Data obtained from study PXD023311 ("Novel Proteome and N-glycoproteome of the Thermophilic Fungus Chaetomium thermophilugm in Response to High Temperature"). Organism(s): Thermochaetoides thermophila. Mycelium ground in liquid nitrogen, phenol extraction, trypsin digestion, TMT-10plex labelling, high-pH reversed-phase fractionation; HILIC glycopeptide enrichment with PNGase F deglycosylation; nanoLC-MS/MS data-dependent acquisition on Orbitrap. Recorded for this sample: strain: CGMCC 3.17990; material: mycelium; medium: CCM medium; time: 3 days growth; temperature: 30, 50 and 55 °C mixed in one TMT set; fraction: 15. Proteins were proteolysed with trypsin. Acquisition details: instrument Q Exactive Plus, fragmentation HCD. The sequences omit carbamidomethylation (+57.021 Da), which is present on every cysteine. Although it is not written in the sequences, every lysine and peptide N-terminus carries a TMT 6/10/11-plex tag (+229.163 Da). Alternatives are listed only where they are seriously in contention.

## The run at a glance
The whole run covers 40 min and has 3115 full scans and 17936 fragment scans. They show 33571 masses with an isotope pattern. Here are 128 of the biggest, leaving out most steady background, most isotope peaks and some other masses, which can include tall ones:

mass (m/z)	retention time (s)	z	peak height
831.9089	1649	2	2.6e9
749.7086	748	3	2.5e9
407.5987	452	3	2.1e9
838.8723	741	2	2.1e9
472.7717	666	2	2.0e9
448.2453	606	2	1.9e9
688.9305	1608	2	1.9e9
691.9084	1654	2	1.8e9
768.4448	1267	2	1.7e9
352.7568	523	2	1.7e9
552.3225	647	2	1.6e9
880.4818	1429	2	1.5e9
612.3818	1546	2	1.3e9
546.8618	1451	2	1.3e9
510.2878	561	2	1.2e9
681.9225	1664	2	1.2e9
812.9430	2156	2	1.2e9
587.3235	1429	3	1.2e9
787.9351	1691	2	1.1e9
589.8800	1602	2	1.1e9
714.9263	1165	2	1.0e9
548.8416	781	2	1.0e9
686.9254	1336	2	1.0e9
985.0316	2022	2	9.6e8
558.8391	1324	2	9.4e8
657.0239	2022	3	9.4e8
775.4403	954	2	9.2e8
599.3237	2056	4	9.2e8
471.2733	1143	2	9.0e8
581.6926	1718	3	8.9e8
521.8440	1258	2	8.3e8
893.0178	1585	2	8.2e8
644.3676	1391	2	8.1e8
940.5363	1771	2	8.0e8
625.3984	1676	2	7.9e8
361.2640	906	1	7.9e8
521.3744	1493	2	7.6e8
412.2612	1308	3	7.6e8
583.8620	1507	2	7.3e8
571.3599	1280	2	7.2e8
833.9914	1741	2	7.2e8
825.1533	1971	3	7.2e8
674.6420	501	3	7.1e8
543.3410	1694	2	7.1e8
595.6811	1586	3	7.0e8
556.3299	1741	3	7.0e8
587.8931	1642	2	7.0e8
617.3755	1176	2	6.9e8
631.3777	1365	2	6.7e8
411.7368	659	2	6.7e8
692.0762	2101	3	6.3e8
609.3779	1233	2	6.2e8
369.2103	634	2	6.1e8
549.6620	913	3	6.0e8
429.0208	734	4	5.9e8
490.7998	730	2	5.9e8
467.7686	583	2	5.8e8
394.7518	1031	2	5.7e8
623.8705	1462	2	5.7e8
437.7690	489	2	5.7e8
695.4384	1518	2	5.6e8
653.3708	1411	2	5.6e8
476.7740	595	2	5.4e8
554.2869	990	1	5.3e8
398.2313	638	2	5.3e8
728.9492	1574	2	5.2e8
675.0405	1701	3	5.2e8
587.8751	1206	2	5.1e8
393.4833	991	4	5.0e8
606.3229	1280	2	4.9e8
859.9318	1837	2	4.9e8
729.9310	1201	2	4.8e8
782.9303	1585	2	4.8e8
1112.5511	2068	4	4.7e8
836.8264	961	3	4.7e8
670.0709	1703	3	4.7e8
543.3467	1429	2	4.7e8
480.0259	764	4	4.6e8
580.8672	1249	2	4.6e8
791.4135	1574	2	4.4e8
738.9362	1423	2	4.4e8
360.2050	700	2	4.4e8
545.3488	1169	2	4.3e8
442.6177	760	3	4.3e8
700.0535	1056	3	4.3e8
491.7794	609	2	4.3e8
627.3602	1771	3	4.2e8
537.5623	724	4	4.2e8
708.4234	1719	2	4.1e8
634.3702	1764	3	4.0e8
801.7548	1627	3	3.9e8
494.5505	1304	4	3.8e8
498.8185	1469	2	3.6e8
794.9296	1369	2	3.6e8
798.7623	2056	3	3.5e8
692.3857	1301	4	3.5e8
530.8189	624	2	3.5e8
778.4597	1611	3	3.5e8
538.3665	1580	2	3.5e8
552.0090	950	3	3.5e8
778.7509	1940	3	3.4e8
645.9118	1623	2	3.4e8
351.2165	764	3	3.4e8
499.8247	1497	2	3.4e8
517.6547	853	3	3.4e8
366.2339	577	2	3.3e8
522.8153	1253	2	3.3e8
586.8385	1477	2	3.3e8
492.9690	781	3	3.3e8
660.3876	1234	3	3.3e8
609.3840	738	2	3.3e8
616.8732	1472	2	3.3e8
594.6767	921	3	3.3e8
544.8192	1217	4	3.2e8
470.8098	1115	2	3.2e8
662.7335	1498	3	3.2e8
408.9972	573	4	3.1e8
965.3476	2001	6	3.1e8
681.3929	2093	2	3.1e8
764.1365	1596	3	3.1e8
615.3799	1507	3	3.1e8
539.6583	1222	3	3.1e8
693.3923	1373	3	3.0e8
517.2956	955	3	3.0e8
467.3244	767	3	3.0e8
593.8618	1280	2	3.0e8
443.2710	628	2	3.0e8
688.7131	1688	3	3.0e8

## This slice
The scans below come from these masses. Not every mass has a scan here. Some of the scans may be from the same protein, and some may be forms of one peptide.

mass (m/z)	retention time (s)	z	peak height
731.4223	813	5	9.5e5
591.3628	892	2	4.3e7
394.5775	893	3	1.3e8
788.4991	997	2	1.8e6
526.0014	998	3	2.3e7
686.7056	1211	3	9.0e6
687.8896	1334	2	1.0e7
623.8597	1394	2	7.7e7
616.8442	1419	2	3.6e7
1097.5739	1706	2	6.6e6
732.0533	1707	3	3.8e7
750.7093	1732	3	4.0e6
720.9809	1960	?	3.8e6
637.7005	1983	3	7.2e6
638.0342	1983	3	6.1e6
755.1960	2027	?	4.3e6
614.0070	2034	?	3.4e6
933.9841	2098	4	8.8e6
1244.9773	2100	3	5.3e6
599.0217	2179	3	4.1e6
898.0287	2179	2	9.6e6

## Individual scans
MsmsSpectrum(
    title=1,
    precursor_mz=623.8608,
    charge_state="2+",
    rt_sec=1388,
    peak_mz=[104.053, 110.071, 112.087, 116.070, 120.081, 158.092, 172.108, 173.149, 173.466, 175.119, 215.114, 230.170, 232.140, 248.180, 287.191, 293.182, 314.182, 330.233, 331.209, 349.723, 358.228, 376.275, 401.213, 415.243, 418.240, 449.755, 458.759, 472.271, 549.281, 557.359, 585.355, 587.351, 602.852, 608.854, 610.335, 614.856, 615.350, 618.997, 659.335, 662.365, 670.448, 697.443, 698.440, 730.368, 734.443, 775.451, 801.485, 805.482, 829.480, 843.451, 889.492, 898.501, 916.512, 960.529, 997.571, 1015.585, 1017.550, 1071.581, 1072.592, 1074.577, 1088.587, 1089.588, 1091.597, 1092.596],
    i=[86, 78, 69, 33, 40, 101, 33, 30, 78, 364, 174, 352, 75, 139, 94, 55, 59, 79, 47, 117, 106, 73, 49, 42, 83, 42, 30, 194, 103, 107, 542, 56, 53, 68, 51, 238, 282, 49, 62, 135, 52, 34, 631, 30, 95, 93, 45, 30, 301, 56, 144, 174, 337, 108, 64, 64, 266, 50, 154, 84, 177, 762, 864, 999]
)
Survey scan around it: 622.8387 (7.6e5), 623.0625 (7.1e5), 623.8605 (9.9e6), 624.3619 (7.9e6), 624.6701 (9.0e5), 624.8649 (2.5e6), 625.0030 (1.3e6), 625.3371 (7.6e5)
Peak assignments: 175.119 y1 +R, 232.140 y2 +G, 331.209 y3 +V, 418.240 y4 +S, 549.281 y5 +M, 662.365 y6 +L, 775.451 y7 +L, 889.492 y8 +N, 960.529 y9 +A, 287.191 b1 +G, 358.228 b2 +A, 472.271 b3 +N, 585.355 b4 +L, 698.440 b5 +L, 829.480 b6 +M, 916.512 b7 +S, 1015.585 b8 +V, 1072.592 b9 +G, 158.092 y1-NH3, 215.114 y2-NH3, 314.182 y3-NH3, 401.213 y4-NH3, 898.501 b7-H2O, 997.571 b8-H2O, 330.233 a2, 557.359 a4, 670.448 a5, 801.485 a6, 614.856 precursor-H2O 2+, 615.350 precursor-NH3 2+, 104.053 imm. M, 112.087 imm. R-NH3, 230.170 intact tag
Call: GANLLMSVGR
Est. probability: 0.99
Next best: none
Source protein: Prohibitin (CTHT_0063420, G0SEE1, Chaetomium thermophilum)

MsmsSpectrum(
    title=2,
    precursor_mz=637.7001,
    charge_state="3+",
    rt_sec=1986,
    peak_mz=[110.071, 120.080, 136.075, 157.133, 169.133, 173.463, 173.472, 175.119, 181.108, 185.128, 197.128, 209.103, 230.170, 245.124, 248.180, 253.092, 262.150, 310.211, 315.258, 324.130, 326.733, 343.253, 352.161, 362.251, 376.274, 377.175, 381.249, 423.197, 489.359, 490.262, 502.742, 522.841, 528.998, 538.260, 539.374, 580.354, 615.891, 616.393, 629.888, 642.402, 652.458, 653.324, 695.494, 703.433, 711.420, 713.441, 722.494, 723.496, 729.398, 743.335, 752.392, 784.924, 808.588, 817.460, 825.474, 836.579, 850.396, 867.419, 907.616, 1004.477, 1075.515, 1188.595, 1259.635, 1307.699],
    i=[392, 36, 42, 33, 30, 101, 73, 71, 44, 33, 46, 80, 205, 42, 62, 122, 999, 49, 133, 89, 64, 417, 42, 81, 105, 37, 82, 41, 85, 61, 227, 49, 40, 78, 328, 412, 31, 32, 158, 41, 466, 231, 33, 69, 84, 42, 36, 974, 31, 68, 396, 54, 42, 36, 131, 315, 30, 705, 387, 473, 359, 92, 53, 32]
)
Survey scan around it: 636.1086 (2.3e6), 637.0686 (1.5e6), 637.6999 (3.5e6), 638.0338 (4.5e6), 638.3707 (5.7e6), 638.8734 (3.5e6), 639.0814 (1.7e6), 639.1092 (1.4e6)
Peak assignments: 175.119 y1 +R, 262.150 y2 +S, 377.175 y3 +D, 490.262 y4 +L, 653.324 y5 +Y, 752.392 y6 +V, 867.419 y7 +D, 1004.477 y8 +H, 502.742 y8 2+, 1075.515 y9 +A, 538.260 y9 2+, 1188.595 y10 +I, 1259.635 y11 +A, 784.924 y14 2+ +PVL, 343.253 b1 +I, 539.374 b3 +PV, 652.458 b4 +L, 723.496 b5 +A, 836.579 b6 +I, 907.616 b7 +A, 522.841 b8 2+ +H, 580.354 b9 2+ +D, 629.888 b10 2+ +V, 711.420 b11 2+ +Y, 825.474 b13 2+ +LD, 245.124 y2-NH3, 850.396 y7-NH3, 315.258 a1, 808.588 a6, 157.133 LA-CO internal, 169.133 PV-CO internal, 181.108 AH-CO internal, 185.128 LA internal, 197.128 PV internal, 209.103 AH internal, 253.092 HD internal, 310.211 PVL internal, 324.130 AHD internal, 352.161 HDV internal, 381.249 PVLA internal, 423.197 AHDV internal, 110.071 imm. H, 136.075 imm. Y, 230.170 intact tag
Call: IPVLAIAHDVYLDSR
Est. probability: 0.99
Next best: none
Source protein: GST N-terminal domain-containing protein (CTHT_0051910, G0SDI5, Chaetomium thermophilum)

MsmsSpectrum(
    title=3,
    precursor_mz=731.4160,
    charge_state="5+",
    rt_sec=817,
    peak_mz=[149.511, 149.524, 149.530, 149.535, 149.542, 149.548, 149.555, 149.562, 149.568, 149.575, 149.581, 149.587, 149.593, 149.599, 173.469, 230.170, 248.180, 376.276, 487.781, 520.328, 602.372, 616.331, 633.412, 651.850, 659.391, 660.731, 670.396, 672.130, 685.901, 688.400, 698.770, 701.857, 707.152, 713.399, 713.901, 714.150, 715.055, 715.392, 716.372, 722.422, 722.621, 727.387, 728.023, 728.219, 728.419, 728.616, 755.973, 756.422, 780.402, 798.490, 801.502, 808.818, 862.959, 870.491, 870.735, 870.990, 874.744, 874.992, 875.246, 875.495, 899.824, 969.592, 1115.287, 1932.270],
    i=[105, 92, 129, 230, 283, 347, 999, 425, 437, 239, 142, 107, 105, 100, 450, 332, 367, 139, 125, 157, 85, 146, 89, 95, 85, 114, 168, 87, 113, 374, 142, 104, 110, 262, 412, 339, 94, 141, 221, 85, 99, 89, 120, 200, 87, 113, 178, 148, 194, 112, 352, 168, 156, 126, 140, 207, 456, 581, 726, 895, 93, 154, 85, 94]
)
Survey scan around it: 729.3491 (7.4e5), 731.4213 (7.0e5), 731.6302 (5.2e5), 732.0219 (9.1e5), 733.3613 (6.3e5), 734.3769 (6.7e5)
Peak assignments: 376.276 y1 +K, 520.328 y3 +SG, 633.412 y4 +L, 801.502 y6 +PA, 969.592 y8 +PA, 755.973 y11 2+ +PSK, 698.770 y14 3+ +PEK, 487.781 b4 2+, 616.331 b6 2+ +QE, 651.850 b7 2+ +A, 716.372 b8 2+ +E, 780.402 b9 2+ +Q, 715.055 b12 3+ +PEK, 230.170 intact tag, 715.392 b12 3+ isotope
Call: KEEEQEAEQPEKPSKPAPALSGK
Est. probability: 0.90
Next best: none
Source protein: General negative regulator of transcription subunit (CTHT_0046170, G0S9K1, Chaetomium thermophilum)

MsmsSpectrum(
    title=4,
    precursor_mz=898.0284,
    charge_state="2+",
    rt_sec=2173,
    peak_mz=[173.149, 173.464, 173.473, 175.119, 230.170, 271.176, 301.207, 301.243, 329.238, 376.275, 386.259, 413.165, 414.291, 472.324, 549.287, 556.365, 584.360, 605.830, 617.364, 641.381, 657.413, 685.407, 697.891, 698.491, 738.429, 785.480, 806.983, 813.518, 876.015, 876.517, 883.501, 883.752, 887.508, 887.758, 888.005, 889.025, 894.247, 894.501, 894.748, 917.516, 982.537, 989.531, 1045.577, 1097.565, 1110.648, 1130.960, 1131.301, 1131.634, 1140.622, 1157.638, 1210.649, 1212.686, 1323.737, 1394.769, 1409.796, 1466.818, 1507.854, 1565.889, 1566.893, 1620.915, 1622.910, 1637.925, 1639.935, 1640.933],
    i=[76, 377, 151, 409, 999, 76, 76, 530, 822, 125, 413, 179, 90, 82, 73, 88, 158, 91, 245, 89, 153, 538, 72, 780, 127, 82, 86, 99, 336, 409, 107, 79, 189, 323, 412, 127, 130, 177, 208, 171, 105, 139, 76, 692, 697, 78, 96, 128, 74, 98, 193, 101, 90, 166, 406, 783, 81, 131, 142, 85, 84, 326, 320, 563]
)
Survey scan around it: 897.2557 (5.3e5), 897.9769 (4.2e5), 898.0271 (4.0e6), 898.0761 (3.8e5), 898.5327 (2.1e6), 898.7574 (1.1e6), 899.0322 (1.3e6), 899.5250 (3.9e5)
Peak assignments: 175.119 y1 +R, 472.324 y4 +ALL, 698.491 y6 +LL, 813.518 y7 +D, 1110.648 y10 +PAE, 1409.796 y13 +PTT, 1466.818 y14 +G, 329.238 b1 +V, 386.259 b2 +G, 584.360 b4 +PT, 685.407 b5 +T, 982.537 b8 +PAE, 1097.565 b9 +D, 1210.649 b10 +L, 1323.737 b11 +L, 1394.769 b12 +A, 1507.854 b13 +L, 271.176 y2-NH3, 301.243 a1, 556.365 a4, 657.413 a5, 889.025 precursor-H2O 2+, 413.165 PAED internal, 230.170 intact tag
Call: VGPTTPAEDLLALLR
Est. probability: 0.99
Next best: none
Source protein: Phospho-2-dehydro-3-deoxyheptonate aldolase (CTHT_0058840, G0SCY7, Chaetomium thermophilum)

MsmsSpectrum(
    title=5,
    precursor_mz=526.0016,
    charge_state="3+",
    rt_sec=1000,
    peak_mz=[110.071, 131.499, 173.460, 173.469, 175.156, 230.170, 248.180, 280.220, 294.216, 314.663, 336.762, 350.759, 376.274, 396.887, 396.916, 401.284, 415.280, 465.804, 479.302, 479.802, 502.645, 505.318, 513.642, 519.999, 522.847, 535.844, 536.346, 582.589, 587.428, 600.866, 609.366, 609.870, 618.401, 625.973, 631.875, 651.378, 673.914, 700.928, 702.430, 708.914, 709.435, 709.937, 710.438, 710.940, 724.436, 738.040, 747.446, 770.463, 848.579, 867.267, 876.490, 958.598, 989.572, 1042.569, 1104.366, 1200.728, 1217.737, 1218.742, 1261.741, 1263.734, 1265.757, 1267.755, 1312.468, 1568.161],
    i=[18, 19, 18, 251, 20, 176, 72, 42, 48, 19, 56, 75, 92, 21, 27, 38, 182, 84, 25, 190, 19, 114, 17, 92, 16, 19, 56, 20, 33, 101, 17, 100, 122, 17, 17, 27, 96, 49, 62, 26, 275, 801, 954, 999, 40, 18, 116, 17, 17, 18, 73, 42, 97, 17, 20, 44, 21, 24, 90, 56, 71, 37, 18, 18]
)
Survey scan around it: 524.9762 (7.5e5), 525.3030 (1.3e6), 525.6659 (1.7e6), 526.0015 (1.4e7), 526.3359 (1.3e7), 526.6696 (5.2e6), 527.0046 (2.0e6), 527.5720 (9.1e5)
Peak assignments: 376.274 y1 +K, 505.318 y2 +E, 618.401 y3 +I, 747.446 y4 +E, 876.490 y5 +E, 989.572 y6 +L, 587.428 b1 +K, 294.216 b1 2+, 350.759 b2 2+ +L, 415.280 b3 2+ +E, 958.598 b4 +E, 479.802 b4 2+, 536.346 b5 2+ +I, 1200.728 b6 +E, 600.866 b6 2+, 519.999 precursor-H2O 3+, 230.170 intact tag
Call: KLEEIEK
Est. probability: 0.85
Next best: KIEELEK [0.10]
Mass alone cannot separate the I and L versions.
Source protein: Glucosidase 2 subunit beta (CTHT_0046400, G0S9M2, Chaetomium thermophilum)

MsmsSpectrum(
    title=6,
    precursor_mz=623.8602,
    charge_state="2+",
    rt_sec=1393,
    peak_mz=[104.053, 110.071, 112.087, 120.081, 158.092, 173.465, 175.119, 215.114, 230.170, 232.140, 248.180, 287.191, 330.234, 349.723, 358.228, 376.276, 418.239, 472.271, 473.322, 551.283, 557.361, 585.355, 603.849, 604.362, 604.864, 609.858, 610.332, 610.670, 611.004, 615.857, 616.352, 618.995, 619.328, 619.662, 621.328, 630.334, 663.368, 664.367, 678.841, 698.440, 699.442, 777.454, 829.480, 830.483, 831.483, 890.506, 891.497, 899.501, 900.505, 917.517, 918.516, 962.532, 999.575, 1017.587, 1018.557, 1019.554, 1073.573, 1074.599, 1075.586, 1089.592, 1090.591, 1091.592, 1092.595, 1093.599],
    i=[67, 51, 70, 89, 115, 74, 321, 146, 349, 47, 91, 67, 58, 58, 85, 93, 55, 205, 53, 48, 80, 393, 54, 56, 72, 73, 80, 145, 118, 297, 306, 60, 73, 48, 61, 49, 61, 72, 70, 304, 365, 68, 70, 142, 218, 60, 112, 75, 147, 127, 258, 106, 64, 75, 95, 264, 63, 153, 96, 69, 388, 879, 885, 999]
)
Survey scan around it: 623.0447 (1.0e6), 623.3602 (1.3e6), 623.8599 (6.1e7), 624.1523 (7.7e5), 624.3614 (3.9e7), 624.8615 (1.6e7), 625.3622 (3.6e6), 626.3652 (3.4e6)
The same precursor as scan 1 and at about the same time. Shared peaks include that scan's b2, b3, b4, b5, b6, y1, y2 and y4.
Peak assignments: 175.119 y1 +R, 232.140 y2 +G, 418.239 y4 +SV, 287.191 b1 +G, 358.228 b2 +A, 472.271 b3 +N, 585.355 b4 +L, 698.440 b5 +L, 829.480 b6 +M, 158.092 y1-NH3, 215.114 y2-NH3, 330.234 a2, 557.361 a4, 104.053 imm. M, 112.087 imm. R-NH3, 230.170 intact tag
Call: GANLLMSVGR
Est. probability: 0.99
Next best: none
Source protein: Prohibitin (CTHT_0063420, G0SEE1, Chaetomium thermophilum)

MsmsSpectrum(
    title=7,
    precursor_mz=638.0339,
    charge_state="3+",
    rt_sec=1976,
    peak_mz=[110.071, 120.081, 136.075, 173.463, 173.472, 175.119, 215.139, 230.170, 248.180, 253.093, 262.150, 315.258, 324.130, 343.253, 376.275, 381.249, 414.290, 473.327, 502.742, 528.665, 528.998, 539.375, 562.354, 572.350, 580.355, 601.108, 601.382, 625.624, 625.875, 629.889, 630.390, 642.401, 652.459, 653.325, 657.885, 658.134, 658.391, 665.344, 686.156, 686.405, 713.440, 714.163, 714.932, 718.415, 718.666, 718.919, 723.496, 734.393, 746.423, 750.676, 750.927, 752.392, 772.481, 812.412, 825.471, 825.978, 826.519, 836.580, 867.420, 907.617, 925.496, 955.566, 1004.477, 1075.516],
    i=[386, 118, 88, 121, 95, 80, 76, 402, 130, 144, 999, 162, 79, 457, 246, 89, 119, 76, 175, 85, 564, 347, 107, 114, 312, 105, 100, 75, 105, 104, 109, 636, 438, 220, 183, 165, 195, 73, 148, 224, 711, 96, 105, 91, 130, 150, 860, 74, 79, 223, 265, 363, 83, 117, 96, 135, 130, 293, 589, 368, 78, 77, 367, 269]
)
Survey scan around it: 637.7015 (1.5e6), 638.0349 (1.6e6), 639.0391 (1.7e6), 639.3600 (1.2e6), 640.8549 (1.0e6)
Peak assignments: 175.119 y1 +R, 262.150 y2 +S, 653.325 y5 +YLD, 752.392 y6 +V, 867.420 y7 +D, 1004.477 y8 +H, 502.742 y8 2+, 1075.516 y9 +A, 343.253 b1 +I, 539.375 b3 +PV, 652.459 b4 +L, 723.496 b5 +A, 836.580 b6 +I, 907.617 b7 +A, 580.355 b9 2+ +HD, 629.889 b10 2+ +V, 825.471 b13 2+ +YLD, 315.258 a1, 253.093 HD internal, 324.130 AHD internal, 381.249 PVLA internal, 110.071 imm. H, 136.075 imm. Y, 230.170 intact tag, 630.390 b10 2+ isotope, 825.978 b13 2+ isotope
Call: IPVLAIAHDVYLDSR via the M+1 peak
Est. probability: 0.99
Next best: none
Source protein: GST N-terminal domain-containing protein (CTHT_0051910, G0SDI5, Chaetomium thermophilum)

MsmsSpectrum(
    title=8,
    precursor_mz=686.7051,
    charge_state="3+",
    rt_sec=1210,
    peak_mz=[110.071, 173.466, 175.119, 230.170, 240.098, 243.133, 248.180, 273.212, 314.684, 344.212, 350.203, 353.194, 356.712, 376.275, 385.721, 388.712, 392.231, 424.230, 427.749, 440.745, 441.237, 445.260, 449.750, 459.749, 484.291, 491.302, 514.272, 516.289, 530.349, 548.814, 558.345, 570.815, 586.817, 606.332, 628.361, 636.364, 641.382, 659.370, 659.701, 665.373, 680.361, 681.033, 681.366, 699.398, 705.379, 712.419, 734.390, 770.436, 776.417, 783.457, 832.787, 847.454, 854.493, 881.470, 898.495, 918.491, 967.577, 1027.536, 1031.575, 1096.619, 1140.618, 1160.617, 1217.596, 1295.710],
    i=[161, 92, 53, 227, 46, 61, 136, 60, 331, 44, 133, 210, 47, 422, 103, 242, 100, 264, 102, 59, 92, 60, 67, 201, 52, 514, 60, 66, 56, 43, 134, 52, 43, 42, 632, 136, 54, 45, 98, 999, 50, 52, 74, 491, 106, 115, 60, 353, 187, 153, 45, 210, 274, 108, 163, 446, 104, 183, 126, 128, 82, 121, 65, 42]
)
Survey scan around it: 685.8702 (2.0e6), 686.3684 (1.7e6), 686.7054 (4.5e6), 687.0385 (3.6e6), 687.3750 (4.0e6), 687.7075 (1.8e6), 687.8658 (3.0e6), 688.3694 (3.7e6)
Peak assignments: 376.275 y1 +K, 491.302 y2 +D, 628.361 y3 +H, 314.684 y3 2+, 699.398 y4 +A, 350.203 y4 2+, 770.436 y5 +A, 385.721 y5 2+, 898.495 y6 +Q, 449.750 y6 2+, 1027.536 y7 +E, 514.272 y7 2+, 1140.618 y8 +L, 570.815 y8 2+, 606.332 y9 2+ +A, 344.212 b1 +N, 445.260 b2 +T, 558.345 b3 +L, 705.379 b4 +M[Oxidation], 776.417 b5 +A, 847.454 b6 +A, 918.491 b7 +A, 1031.575 b8 +L, 1160.617 b9 +E, 881.470 y6-NH3, 440.745 y6-H2O 2+, 441.237 y6-NH3 2+, 641.382 b4-CH4SO, 712.419 b5-CH4SO, 783.457 b6-CH4SO, 854.493 b7-CH4SO, 967.577 b8-CH4SO, 1096.619 b9-CH4SO, 1295.710 b11-CH4SO, 530.349 a3, 665.373 precursor-CH4SO 3+, 681.033 precursor-NH3 3+, 243.133 LE internal, 110.071 imm. H, 230.170 intact tag, 681.366 precursor-NH3 3+ isotope
Call: NTLM[Oxidation]AAALEQAAHDK
Est. probability: 0.99
Next best: none
Source protein: NADH-ubiquinone oxidoreductase-like protein (CTHT_0009140, G0S086, Chaetomium thermophilum)

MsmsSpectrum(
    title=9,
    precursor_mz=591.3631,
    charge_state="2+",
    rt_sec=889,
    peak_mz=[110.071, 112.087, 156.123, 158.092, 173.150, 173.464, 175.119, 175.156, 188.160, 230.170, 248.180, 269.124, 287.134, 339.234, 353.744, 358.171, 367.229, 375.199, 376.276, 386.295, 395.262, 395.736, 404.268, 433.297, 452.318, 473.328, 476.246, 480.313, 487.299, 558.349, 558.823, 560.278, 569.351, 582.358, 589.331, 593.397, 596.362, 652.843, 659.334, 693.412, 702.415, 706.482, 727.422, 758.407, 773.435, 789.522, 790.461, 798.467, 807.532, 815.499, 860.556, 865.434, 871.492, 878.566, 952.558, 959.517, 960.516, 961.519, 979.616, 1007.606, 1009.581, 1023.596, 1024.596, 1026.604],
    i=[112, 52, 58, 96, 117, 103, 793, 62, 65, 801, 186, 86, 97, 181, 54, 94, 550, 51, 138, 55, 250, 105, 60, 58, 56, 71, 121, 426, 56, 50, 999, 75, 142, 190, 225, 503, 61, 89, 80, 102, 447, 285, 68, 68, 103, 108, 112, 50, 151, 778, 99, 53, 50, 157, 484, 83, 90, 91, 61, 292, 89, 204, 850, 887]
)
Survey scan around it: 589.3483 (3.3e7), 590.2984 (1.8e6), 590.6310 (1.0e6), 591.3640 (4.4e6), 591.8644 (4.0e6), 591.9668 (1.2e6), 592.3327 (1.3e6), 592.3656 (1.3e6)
Peak assignments: 175.119 y1 +R, 375.199 y3 +AE, 476.246 y4 +T, 589.331 y5 +L, 702.415 y6 +L, 815.499 y7 +L, 367.229 b1 +H, 480.313 b2 +L, 593.397 b3 +L, 706.482 b4 +L, 353.744 b4 2+, 807.532 b5 +T, 404.268 b5 2+, 878.566 b6 +A, 1007.606 b7 +E, 158.092 y1-NH3, 287.134 y2-NH3, 358.171 y3-NH3, 798.467 y7-NH3, 789.522 b5-H2O, 395.262 b5-H2O 2+, 860.556 b6-H2O, 339.234 a1, 452.318 a2, 979.616 a7, 582.358 precursor-H2O 2+, 110.071 imm. H, 112.087 imm. R-NH3, 230.170 intact tag
Call: HLLLTAER
Est. probability: 0.99
Next best: none
Source protein: NADH-ubiquinone oxidoreductase-like protein (CTHT_0009140, G0S086, Chaetomium thermophilum)

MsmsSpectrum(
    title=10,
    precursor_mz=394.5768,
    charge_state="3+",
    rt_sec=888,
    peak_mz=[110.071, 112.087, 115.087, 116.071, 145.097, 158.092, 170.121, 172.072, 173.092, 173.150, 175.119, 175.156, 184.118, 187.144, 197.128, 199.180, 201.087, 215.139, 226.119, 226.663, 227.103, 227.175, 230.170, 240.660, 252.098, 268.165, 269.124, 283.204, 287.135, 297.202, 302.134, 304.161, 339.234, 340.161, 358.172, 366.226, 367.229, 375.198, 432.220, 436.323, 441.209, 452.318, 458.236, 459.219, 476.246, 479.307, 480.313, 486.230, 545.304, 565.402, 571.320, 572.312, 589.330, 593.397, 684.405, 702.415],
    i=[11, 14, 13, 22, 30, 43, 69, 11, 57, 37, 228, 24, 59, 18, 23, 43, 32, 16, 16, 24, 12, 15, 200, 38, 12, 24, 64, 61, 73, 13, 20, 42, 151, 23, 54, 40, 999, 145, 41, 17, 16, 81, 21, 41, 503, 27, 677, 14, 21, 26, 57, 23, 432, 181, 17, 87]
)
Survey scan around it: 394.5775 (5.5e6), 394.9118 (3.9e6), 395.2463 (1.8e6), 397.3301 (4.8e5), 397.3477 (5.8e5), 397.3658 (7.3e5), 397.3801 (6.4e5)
The same neutral mass as scan 9, in a different charge state and at about the same time. The peaks in common include that scan's b1, b2, b3, y1, y3, y4, y5 and y6.
Peak assignments: 175.119 y1 +R, 304.161 y2 +E, 375.198 y3 +A, 476.246 y4 +T, 589.330 y5 +L, 702.415 y6 +L, 367.229 b1 +H, 184.118 b1 2+, 480.313 b2 +L, 240.660 b2 2+, 593.397 b3 +L, 297.202 b3 2+, 158.092 y1-NH3, 287.135 y2-NH3, 358.172 y3-NH3, 458.236 y4-H2O, 459.219 y4-NH3, 571.320 y5-H2O, 684.405 y6-H2O, 339.234 a1, 452.318 a2, 565.402 a3, 145.097 TA-CO internal, 173.092 TA internal, 187.144 LT-CO internal, 197.128 LT-H2O internal, 199.180 LL-CO internal, 201.087 AE internal, 215.139 LT internal, 227.175 LL internal, 302.134 TAE internal, 110.071 imm. H, 112.087 imm. R-NH3, 230.170 intact tag
Call: HLLLTAER
Est. probability: 0.99
Next best: none
Source protein: NADH-ubiquinone oxidoreductase-like protein (CTHT_0009140, G0S086, Chaetomium thermophilum)

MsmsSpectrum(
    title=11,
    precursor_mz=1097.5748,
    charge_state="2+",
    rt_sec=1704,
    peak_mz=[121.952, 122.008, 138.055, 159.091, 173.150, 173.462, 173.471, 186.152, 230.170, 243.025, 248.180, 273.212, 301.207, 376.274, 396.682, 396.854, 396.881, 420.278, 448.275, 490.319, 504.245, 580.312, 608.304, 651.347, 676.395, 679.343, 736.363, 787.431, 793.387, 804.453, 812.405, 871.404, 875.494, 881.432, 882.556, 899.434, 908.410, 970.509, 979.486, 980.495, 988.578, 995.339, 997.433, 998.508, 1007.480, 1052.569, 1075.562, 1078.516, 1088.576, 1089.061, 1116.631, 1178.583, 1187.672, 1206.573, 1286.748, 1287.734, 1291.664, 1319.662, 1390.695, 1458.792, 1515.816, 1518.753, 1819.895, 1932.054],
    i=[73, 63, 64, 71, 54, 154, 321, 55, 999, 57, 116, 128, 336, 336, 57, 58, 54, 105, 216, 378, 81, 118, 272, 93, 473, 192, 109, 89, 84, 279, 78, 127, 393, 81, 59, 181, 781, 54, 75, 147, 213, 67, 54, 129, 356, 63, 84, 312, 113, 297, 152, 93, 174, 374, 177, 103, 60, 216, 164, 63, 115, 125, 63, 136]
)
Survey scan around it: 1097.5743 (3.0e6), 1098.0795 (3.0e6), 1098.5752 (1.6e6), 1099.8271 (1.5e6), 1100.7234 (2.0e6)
Peak assignments: 376.274 y1 +K, 490.319 y2 +N, 676.395 y3 +W, 804.453 y4 +Q, 875.494 y5 +A, 988.578 y6 +L, 1116.631 y7 +Q, 1187.672 y8 +A, 1286.748 y9 +V, 1458.792 y11 +GD, 1515.816 y12 +G, 301.207 b1 +A, 448.275 b2 +F, 608.304 b3 +C, 679.343 b4 +A, 736.363 b5 +G, 793.387 b6 +G, 908.410 b7 +D, 1007.480 b8 +V, 1078.516 b9 +A, 1206.573 b10 +Q, 1319.662 b11 +L, 1390.695 b12 +A, 1518.753 b13 +Q, 787.431 y4-NH3, 273.212 a1, 420.278 a2, 580.312 a3, 651.347 a4, 979.486 a8, 1178.583 a10, 1291.664 a11, 1088.576 precursor-H2O 2+, 1089.061 precursor-NH3 2+, 159.091 imm. W, 230.170 intact tag
Call: AFCAGGDVAQLAQWNK
Est. probability: 0.99
Next best: none
Source protein: 3-hydroxyisobutyryl-CoA hydrolase (CTHT_0061360, G0SFA5, Chaetomium thermophilum)

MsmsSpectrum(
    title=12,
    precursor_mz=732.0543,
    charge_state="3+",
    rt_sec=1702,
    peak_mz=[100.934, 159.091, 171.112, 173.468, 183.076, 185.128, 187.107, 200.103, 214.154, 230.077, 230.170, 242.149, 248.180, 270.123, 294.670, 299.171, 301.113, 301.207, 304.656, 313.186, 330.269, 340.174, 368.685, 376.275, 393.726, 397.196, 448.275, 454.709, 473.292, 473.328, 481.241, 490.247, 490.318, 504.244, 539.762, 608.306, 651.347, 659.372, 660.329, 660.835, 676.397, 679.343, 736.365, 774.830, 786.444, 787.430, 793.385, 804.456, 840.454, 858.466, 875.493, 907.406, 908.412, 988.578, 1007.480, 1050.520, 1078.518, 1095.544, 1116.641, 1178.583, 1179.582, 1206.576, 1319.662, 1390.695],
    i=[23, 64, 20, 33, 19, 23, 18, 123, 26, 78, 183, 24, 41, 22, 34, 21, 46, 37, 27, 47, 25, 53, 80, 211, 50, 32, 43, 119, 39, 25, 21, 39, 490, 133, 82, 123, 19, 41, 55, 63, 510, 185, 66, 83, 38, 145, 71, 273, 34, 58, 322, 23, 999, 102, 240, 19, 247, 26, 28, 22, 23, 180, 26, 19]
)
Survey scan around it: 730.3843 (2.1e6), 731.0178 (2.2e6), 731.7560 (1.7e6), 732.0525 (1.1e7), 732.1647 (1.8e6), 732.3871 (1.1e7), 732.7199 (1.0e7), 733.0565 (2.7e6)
The same neutral mass as scan 11, at another charge and at about the same time. The peaks in common include scan 11's b12, y1, y2, y3, y4, y5, y6 and y7.
Peak assignments: 376.275 y1 +K, 490.318 y2 +N, 676.397 y3 +W, 804.456 y4 +Q, 875.493 y5 +A, 988.578 y6 +L, 1116.641 y7 +Q, 301.207 b1 +A, 448.275 b2 +F, 608.306 b3 +C, 679.343 b4 +A, 736.365 b5 +G, 793.385 b6 +G, 908.412 b7 +D, 1007.480 b8 +V, 1078.518 b9 +A, 1206.576 b10 +Q, 1319.662 b11 +L, 1390.695 b12 +A, 473.292 y2-NH3, 659.372 y3-NH3, 786.444 y4-H2O, 787.430 y4-NH3, 858.466 y5-NH3, 651.347 a4, 1050.520 a9, 1178.583 a10, 171.112 VA internal, 185.128 LA internal, 200.103 AQ internal, 214.154 QL-CO internal, 230.077 GGD internal, 242.149 QL internal, 299.171 VAQ internal, 301.113 AGGD internal, 313.186 AQL internal, 159.091 imm. W, 230.170 intact tag, 1179.582 a10 isotope
Call: AFCAGGDVAQLAQWNK
Est. probability: 0.99
Next best: none
Source protein: 3-hydroxyisobutyryl-CoA hydrolase (CTHT_0061360, G0SFA5, Chaetomium thermophilum)

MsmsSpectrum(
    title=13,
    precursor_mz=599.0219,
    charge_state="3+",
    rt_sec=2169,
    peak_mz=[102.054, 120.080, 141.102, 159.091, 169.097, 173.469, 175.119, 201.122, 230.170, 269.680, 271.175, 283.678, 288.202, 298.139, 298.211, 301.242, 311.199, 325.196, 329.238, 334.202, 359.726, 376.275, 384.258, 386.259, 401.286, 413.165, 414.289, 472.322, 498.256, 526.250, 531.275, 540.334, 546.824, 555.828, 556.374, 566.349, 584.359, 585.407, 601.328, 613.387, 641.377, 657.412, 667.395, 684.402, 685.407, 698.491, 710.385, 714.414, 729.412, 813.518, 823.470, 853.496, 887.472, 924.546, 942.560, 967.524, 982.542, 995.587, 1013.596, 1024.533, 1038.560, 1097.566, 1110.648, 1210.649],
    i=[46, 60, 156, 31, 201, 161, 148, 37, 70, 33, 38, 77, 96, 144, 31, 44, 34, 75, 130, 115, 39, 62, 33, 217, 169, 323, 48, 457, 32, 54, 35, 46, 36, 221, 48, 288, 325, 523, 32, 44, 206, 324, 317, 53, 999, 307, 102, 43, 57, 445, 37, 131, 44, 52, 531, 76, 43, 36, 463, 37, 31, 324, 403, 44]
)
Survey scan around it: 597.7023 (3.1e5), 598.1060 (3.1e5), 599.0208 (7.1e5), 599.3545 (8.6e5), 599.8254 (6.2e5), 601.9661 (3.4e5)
Same neutral mass as scan 4, at another charge and at about the same time. The peaks in common include that scan's b8, b9, b10, y1, y4, y6, y7 and y10.
Peak assignments: 175.119 y1 +R, 288.202 y2 +L, 401.286 y3 +L, 472.322 y4 +A, 585.407 y5 +L, 698.491 y6 +L, 813.518 y7 +D, 942.560 y8 +E, 1013.596 y9 +A, 1110.648 y10 +P, 555.828 y10 2+, 329.238 b1 +V, 386.259 b2 +G, 584.359 b4 +PT, 685.407 b5 +T, 853.496 b7 +PA, 982.542 b8 +E, 1097.566 b9 +D, 1210.649 b10 +L, 271.175 y2-NH3, 384.258 y3-NH3, 924.546 y8-H2O, 995.587 y9-H2O, 546.824 y10-H2O 2+, 566.349 b4-H2O, 667.395 b5-H2O, 301.242 a1, 657.412 a5, 141.102 PA-CO internal, 169.097 PA internal, 298.139 PAE internal, 298.211 LLA internal, 413.165 PAED internal, 526.250 PAEDL internal, 102.054 imm. E, 230.170 intact tag
Call: VGPTTPAEDLLALLR
Est. probability: 0.99
Next best: none
Source protein: Phospho-2-dehydro-3-deoxyheptonate aldolase (CTHT_0058840, G0SCY7, Chaetomium thermophilum)

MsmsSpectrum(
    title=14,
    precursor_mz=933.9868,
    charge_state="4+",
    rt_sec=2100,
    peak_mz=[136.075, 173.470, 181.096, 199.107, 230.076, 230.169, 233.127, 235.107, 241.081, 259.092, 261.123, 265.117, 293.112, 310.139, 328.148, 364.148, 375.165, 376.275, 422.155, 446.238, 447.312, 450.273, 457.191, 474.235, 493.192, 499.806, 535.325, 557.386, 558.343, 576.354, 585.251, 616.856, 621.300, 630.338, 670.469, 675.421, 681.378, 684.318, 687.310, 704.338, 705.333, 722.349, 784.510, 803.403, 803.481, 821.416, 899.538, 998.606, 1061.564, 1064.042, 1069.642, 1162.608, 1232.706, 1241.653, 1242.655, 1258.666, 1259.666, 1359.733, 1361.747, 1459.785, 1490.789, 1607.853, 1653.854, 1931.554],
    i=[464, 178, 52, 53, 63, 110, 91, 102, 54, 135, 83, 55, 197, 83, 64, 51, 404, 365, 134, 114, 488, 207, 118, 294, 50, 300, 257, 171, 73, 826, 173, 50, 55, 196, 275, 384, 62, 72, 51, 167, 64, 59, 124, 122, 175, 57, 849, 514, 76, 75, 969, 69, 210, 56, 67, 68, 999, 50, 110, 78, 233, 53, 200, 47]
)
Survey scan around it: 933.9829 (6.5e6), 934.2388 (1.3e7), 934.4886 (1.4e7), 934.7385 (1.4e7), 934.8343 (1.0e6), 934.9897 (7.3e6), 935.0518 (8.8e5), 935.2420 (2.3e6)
Peak assignments: 376.275 y1 +K, 447.312 y2 +A, 576.354 y3 +E, 675.421 y4 +V, 803.481 y5 +Q, 1061.564 y7 +EE, 1162.608 y8 +T, 1259.666 y9 +P, 630.338 y9 2+, 1459.785 y11 +TV, 557.386 b3 +LTL, 670.469 b4 +L, 784.510 b5 +N, 899.538 b6 +D, 998.606 b7 +V, 1069.642 b8 +A, 1232.706 b9 +Y, 1361.747 b10 +E, 1490.789 b11 +E, 1653.854 b12 +Y, 558.343 y3-H2O, 1241.653 y9-H2O, 181.096 PT-H2O internal, 199.107 PT internal, 230.076 ND internal, 233.127 YP-CO internal, 235.107 AY internal, 241.081 EE-H2O internal, 259.092 EE internal, 261.123 YP internal, 265.117 YE-CO internal, 293.112 YE internal, 310.139 PTE-H2O internal, 328.148 PTE internal, 364.148 AYE internal, 375.165 PYN internal, 422.155 YEE internal, 457.191 PTEE internal, 474.235 PYNV internal, 493.192 AYEE internal, 585.251 PTEEQ internal, 621.300 PYNVF internal, 684.318 PTEEQV internal, 722.349 PYNVFT internal, 136.075 imm. Y, 230.169 intact tag, 1242.655 y9-H2O isotope
Call: LTLLNDVAYEEYPYNVFTVPTEEQVEAK
Est. probability: 0.99
Next best: none
Source protein: 3-hydroxyisobutyryl-CoA hydrolase (CTHT_0061360, G0SFA5, Chaetomium thermophilum)

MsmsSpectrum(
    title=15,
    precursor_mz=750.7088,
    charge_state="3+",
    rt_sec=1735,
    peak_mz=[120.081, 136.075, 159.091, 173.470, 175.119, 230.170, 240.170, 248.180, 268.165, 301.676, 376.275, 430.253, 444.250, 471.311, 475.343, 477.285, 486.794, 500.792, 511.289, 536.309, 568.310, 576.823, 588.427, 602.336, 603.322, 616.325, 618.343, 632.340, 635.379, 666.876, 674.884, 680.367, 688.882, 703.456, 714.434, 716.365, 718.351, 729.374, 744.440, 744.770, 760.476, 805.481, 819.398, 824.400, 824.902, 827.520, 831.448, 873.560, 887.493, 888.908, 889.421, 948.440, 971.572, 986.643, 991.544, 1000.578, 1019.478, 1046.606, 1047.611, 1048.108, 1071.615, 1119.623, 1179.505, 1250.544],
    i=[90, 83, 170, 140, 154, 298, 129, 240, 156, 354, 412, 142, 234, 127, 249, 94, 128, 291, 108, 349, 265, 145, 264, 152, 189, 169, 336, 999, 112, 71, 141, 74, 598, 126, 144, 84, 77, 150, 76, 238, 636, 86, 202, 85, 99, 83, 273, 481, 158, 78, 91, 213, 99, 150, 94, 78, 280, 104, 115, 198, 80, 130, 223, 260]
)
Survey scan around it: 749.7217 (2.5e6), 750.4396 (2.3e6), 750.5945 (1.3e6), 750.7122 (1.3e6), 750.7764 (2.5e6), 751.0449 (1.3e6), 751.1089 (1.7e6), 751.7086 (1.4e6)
Peak assignments: 175.119 y1 +R, 603.322 y4 +ELW, 718.351 y5 +D, 819.398 y6 +T, 948.440 y7 +E, 1019.478 y8 +A, 1179.505 y9 +C, 1250.544 y10 +A, 301.676 b3 2+ +RTD, 887.493 b5 +VW, 444.250 b5 2+, 1000.578 b6 +L, 500.792 b6 2+, 1071.615 b7 +A, 536.309 b7 2+, 616.325 b8 2+ +C, 716.365 b10 2+ +AE, 824.400 b12 2+ +TD, 159.091 imm. W, 230.170 intact tag, 824.902 b12 2+ isotope
Call: RTDVWLACAETDELWR
Est. probability: 0.99
Next best: none
Source protein: Glucosidase 2 subunit beta (CTHT_0046400, G0S9M2, Chaetomium thermophilum)

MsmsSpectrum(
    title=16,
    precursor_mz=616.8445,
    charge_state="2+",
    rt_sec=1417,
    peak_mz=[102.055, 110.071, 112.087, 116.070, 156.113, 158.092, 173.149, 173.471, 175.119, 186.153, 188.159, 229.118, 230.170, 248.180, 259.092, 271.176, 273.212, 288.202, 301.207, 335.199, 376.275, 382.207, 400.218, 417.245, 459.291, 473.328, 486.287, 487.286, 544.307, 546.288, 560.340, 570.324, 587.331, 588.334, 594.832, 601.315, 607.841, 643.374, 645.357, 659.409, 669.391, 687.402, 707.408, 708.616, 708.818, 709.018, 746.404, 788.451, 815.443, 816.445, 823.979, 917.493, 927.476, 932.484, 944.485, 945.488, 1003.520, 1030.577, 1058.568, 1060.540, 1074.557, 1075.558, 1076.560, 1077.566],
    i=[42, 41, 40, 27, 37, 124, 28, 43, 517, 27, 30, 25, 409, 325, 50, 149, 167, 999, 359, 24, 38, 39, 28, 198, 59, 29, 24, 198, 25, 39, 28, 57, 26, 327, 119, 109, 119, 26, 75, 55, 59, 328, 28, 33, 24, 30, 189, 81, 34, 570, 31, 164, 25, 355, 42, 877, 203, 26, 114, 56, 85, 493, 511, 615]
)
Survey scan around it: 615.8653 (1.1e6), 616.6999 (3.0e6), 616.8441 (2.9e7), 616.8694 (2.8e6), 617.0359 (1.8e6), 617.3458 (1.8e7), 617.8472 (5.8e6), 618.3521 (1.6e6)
Peak assignments: 175.119 y1 +R, 288.202 y2 +L, 417.245 y3 +E, 546.288 y4 +E, 645.357 y5 +V, 746.404 y6 +T, 932.484 y7 +W, 301.207 b1 +A, 487.286 b2 +W, 588.334 b3 +T, 687.402 b4 +V, 816.445 b5 +E, 945.488 b6 +E, 1058.568 b7 +L, 158.092 y1-NH3, 271.176 y2-NH3, 400.218 y3-NH3, 570.324 b3-H2O, 669.391 b4-H2O, 927.476 b6-H2O, 273.212 a1, 459.291 a2, 560.340 a3, 659.409 a4, 788.451 a5, 917.493 a6, 1030.577 a7, 607.841 precursor-H2O 2+, 229.118 VE internal, 259.092 EE internal, 102.055 imm. E, 112.087 imm. R-NH3, 230.170 intact tag
Call: AWTVEELR
Est. probability: 0.99
Next best: none
Source protein: Large ribosomal subunit protein uL29m (CTHT_0029680, G0S8F3, Chaetomium thermophilum)

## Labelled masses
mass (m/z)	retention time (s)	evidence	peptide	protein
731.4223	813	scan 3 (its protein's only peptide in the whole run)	KEEEQEAEQPEKPSKPAPALSGK	General negative regulator of transcription subunit (G0S9K1) (rests on one peptide)
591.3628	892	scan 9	HLLLTAER	NADH-ubiquinone oxidoreductase-like protein (G0S086)
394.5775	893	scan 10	HLLLTAER	NADH-ubiquinone oxidoreductase-like protein (G0S086)
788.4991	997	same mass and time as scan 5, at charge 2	KLEEIEK	Glucosidase 2 subunit beta (G0S9M2)
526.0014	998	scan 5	KLEEIEK	Glucosidase 2 subunit beta (G0S9M2)
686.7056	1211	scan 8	NTLM[Oxidation]AAALEQAAHDK	NADH-ubiquinone oxidoreductase-like protein (G0S086)
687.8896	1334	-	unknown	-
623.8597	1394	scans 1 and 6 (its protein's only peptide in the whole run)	GANLLMSVGR	Prohibitin (G0SEE1) (rests on one peptide)
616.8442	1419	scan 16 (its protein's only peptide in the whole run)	AWTVEELR	Large ribosomal subunit protein uL29m (G0S8F3) (rests on one peptide)
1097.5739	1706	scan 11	AFCAGGDVAQLAQWNK	3-hydroxyisobutyryl-CoA hydrolase (G0SFA5)
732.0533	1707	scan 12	AFCAGGDVAQLAQWNK	3-hydroxyisobutyryl-CoA hydrolase (G0SFA5)
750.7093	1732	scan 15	RTDVWLACAETDELWR	Glucosidase 2 subunit beta (G0S9M2)
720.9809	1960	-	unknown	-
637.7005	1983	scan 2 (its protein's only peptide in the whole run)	IPVLAIAHDVYLDSR	GST N-terminal domain-containing protein (G0SDI5) (rests on one peptide)
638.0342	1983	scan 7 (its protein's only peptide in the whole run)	IPVLAIAHDVYLDSR via the M+1 peak	GST N-terminal domain-containing protein (G0SDI5) (rests on one peptide)
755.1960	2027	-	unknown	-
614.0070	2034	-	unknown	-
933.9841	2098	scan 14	LTLLNDVAYEEYPYNVFTVPTEEQVEAK	3-hydroxyisobutyryl-CoA hydrolase (G0SFA5)
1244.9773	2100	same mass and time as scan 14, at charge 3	LTLLNDVAYEEYPYNVFTVPTEEQVEAK	3-hydroxyisobutyryl-CoA hydrolase (G0SFA5)
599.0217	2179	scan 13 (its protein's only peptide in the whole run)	VGPTTPAEDLLALLR	Phospho-2-dehydro-3-deoxyheptonate aldolase (G0SCY7) (rests on one peptide)
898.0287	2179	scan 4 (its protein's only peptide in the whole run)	VGPTTPAEDLLALLR	Phospho-2-dehydro-3-deoxyheptonate aldolase (G0SCY7) (rests on one peptide)

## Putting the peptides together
- Scans 5 and 15: 2 peptides of Glucosidase 2 subunit beta (CTHT_0046400, G0S9M2, Chaetomium thermophilum). These scans cover residues 214-220 and 514-529 of its 562 residues.
- Scans 8, 9 and 10: 2 peptides of NADH-ubiquinone oxidoreductase-like protein (CTHT_0009140, G0S086, Chaetomium thermophilum). These scans cover residues 64-86 of its 147 residues.
- Scans 11, 12 and 14: 2 peptides of 3-hydroxyisobutyryl-CoA hydrolase (CTHT_0061360, G0SFA5, Chaetomium thermophilum). These scans cover residues 132-147 and 439-466 of its 515 residues.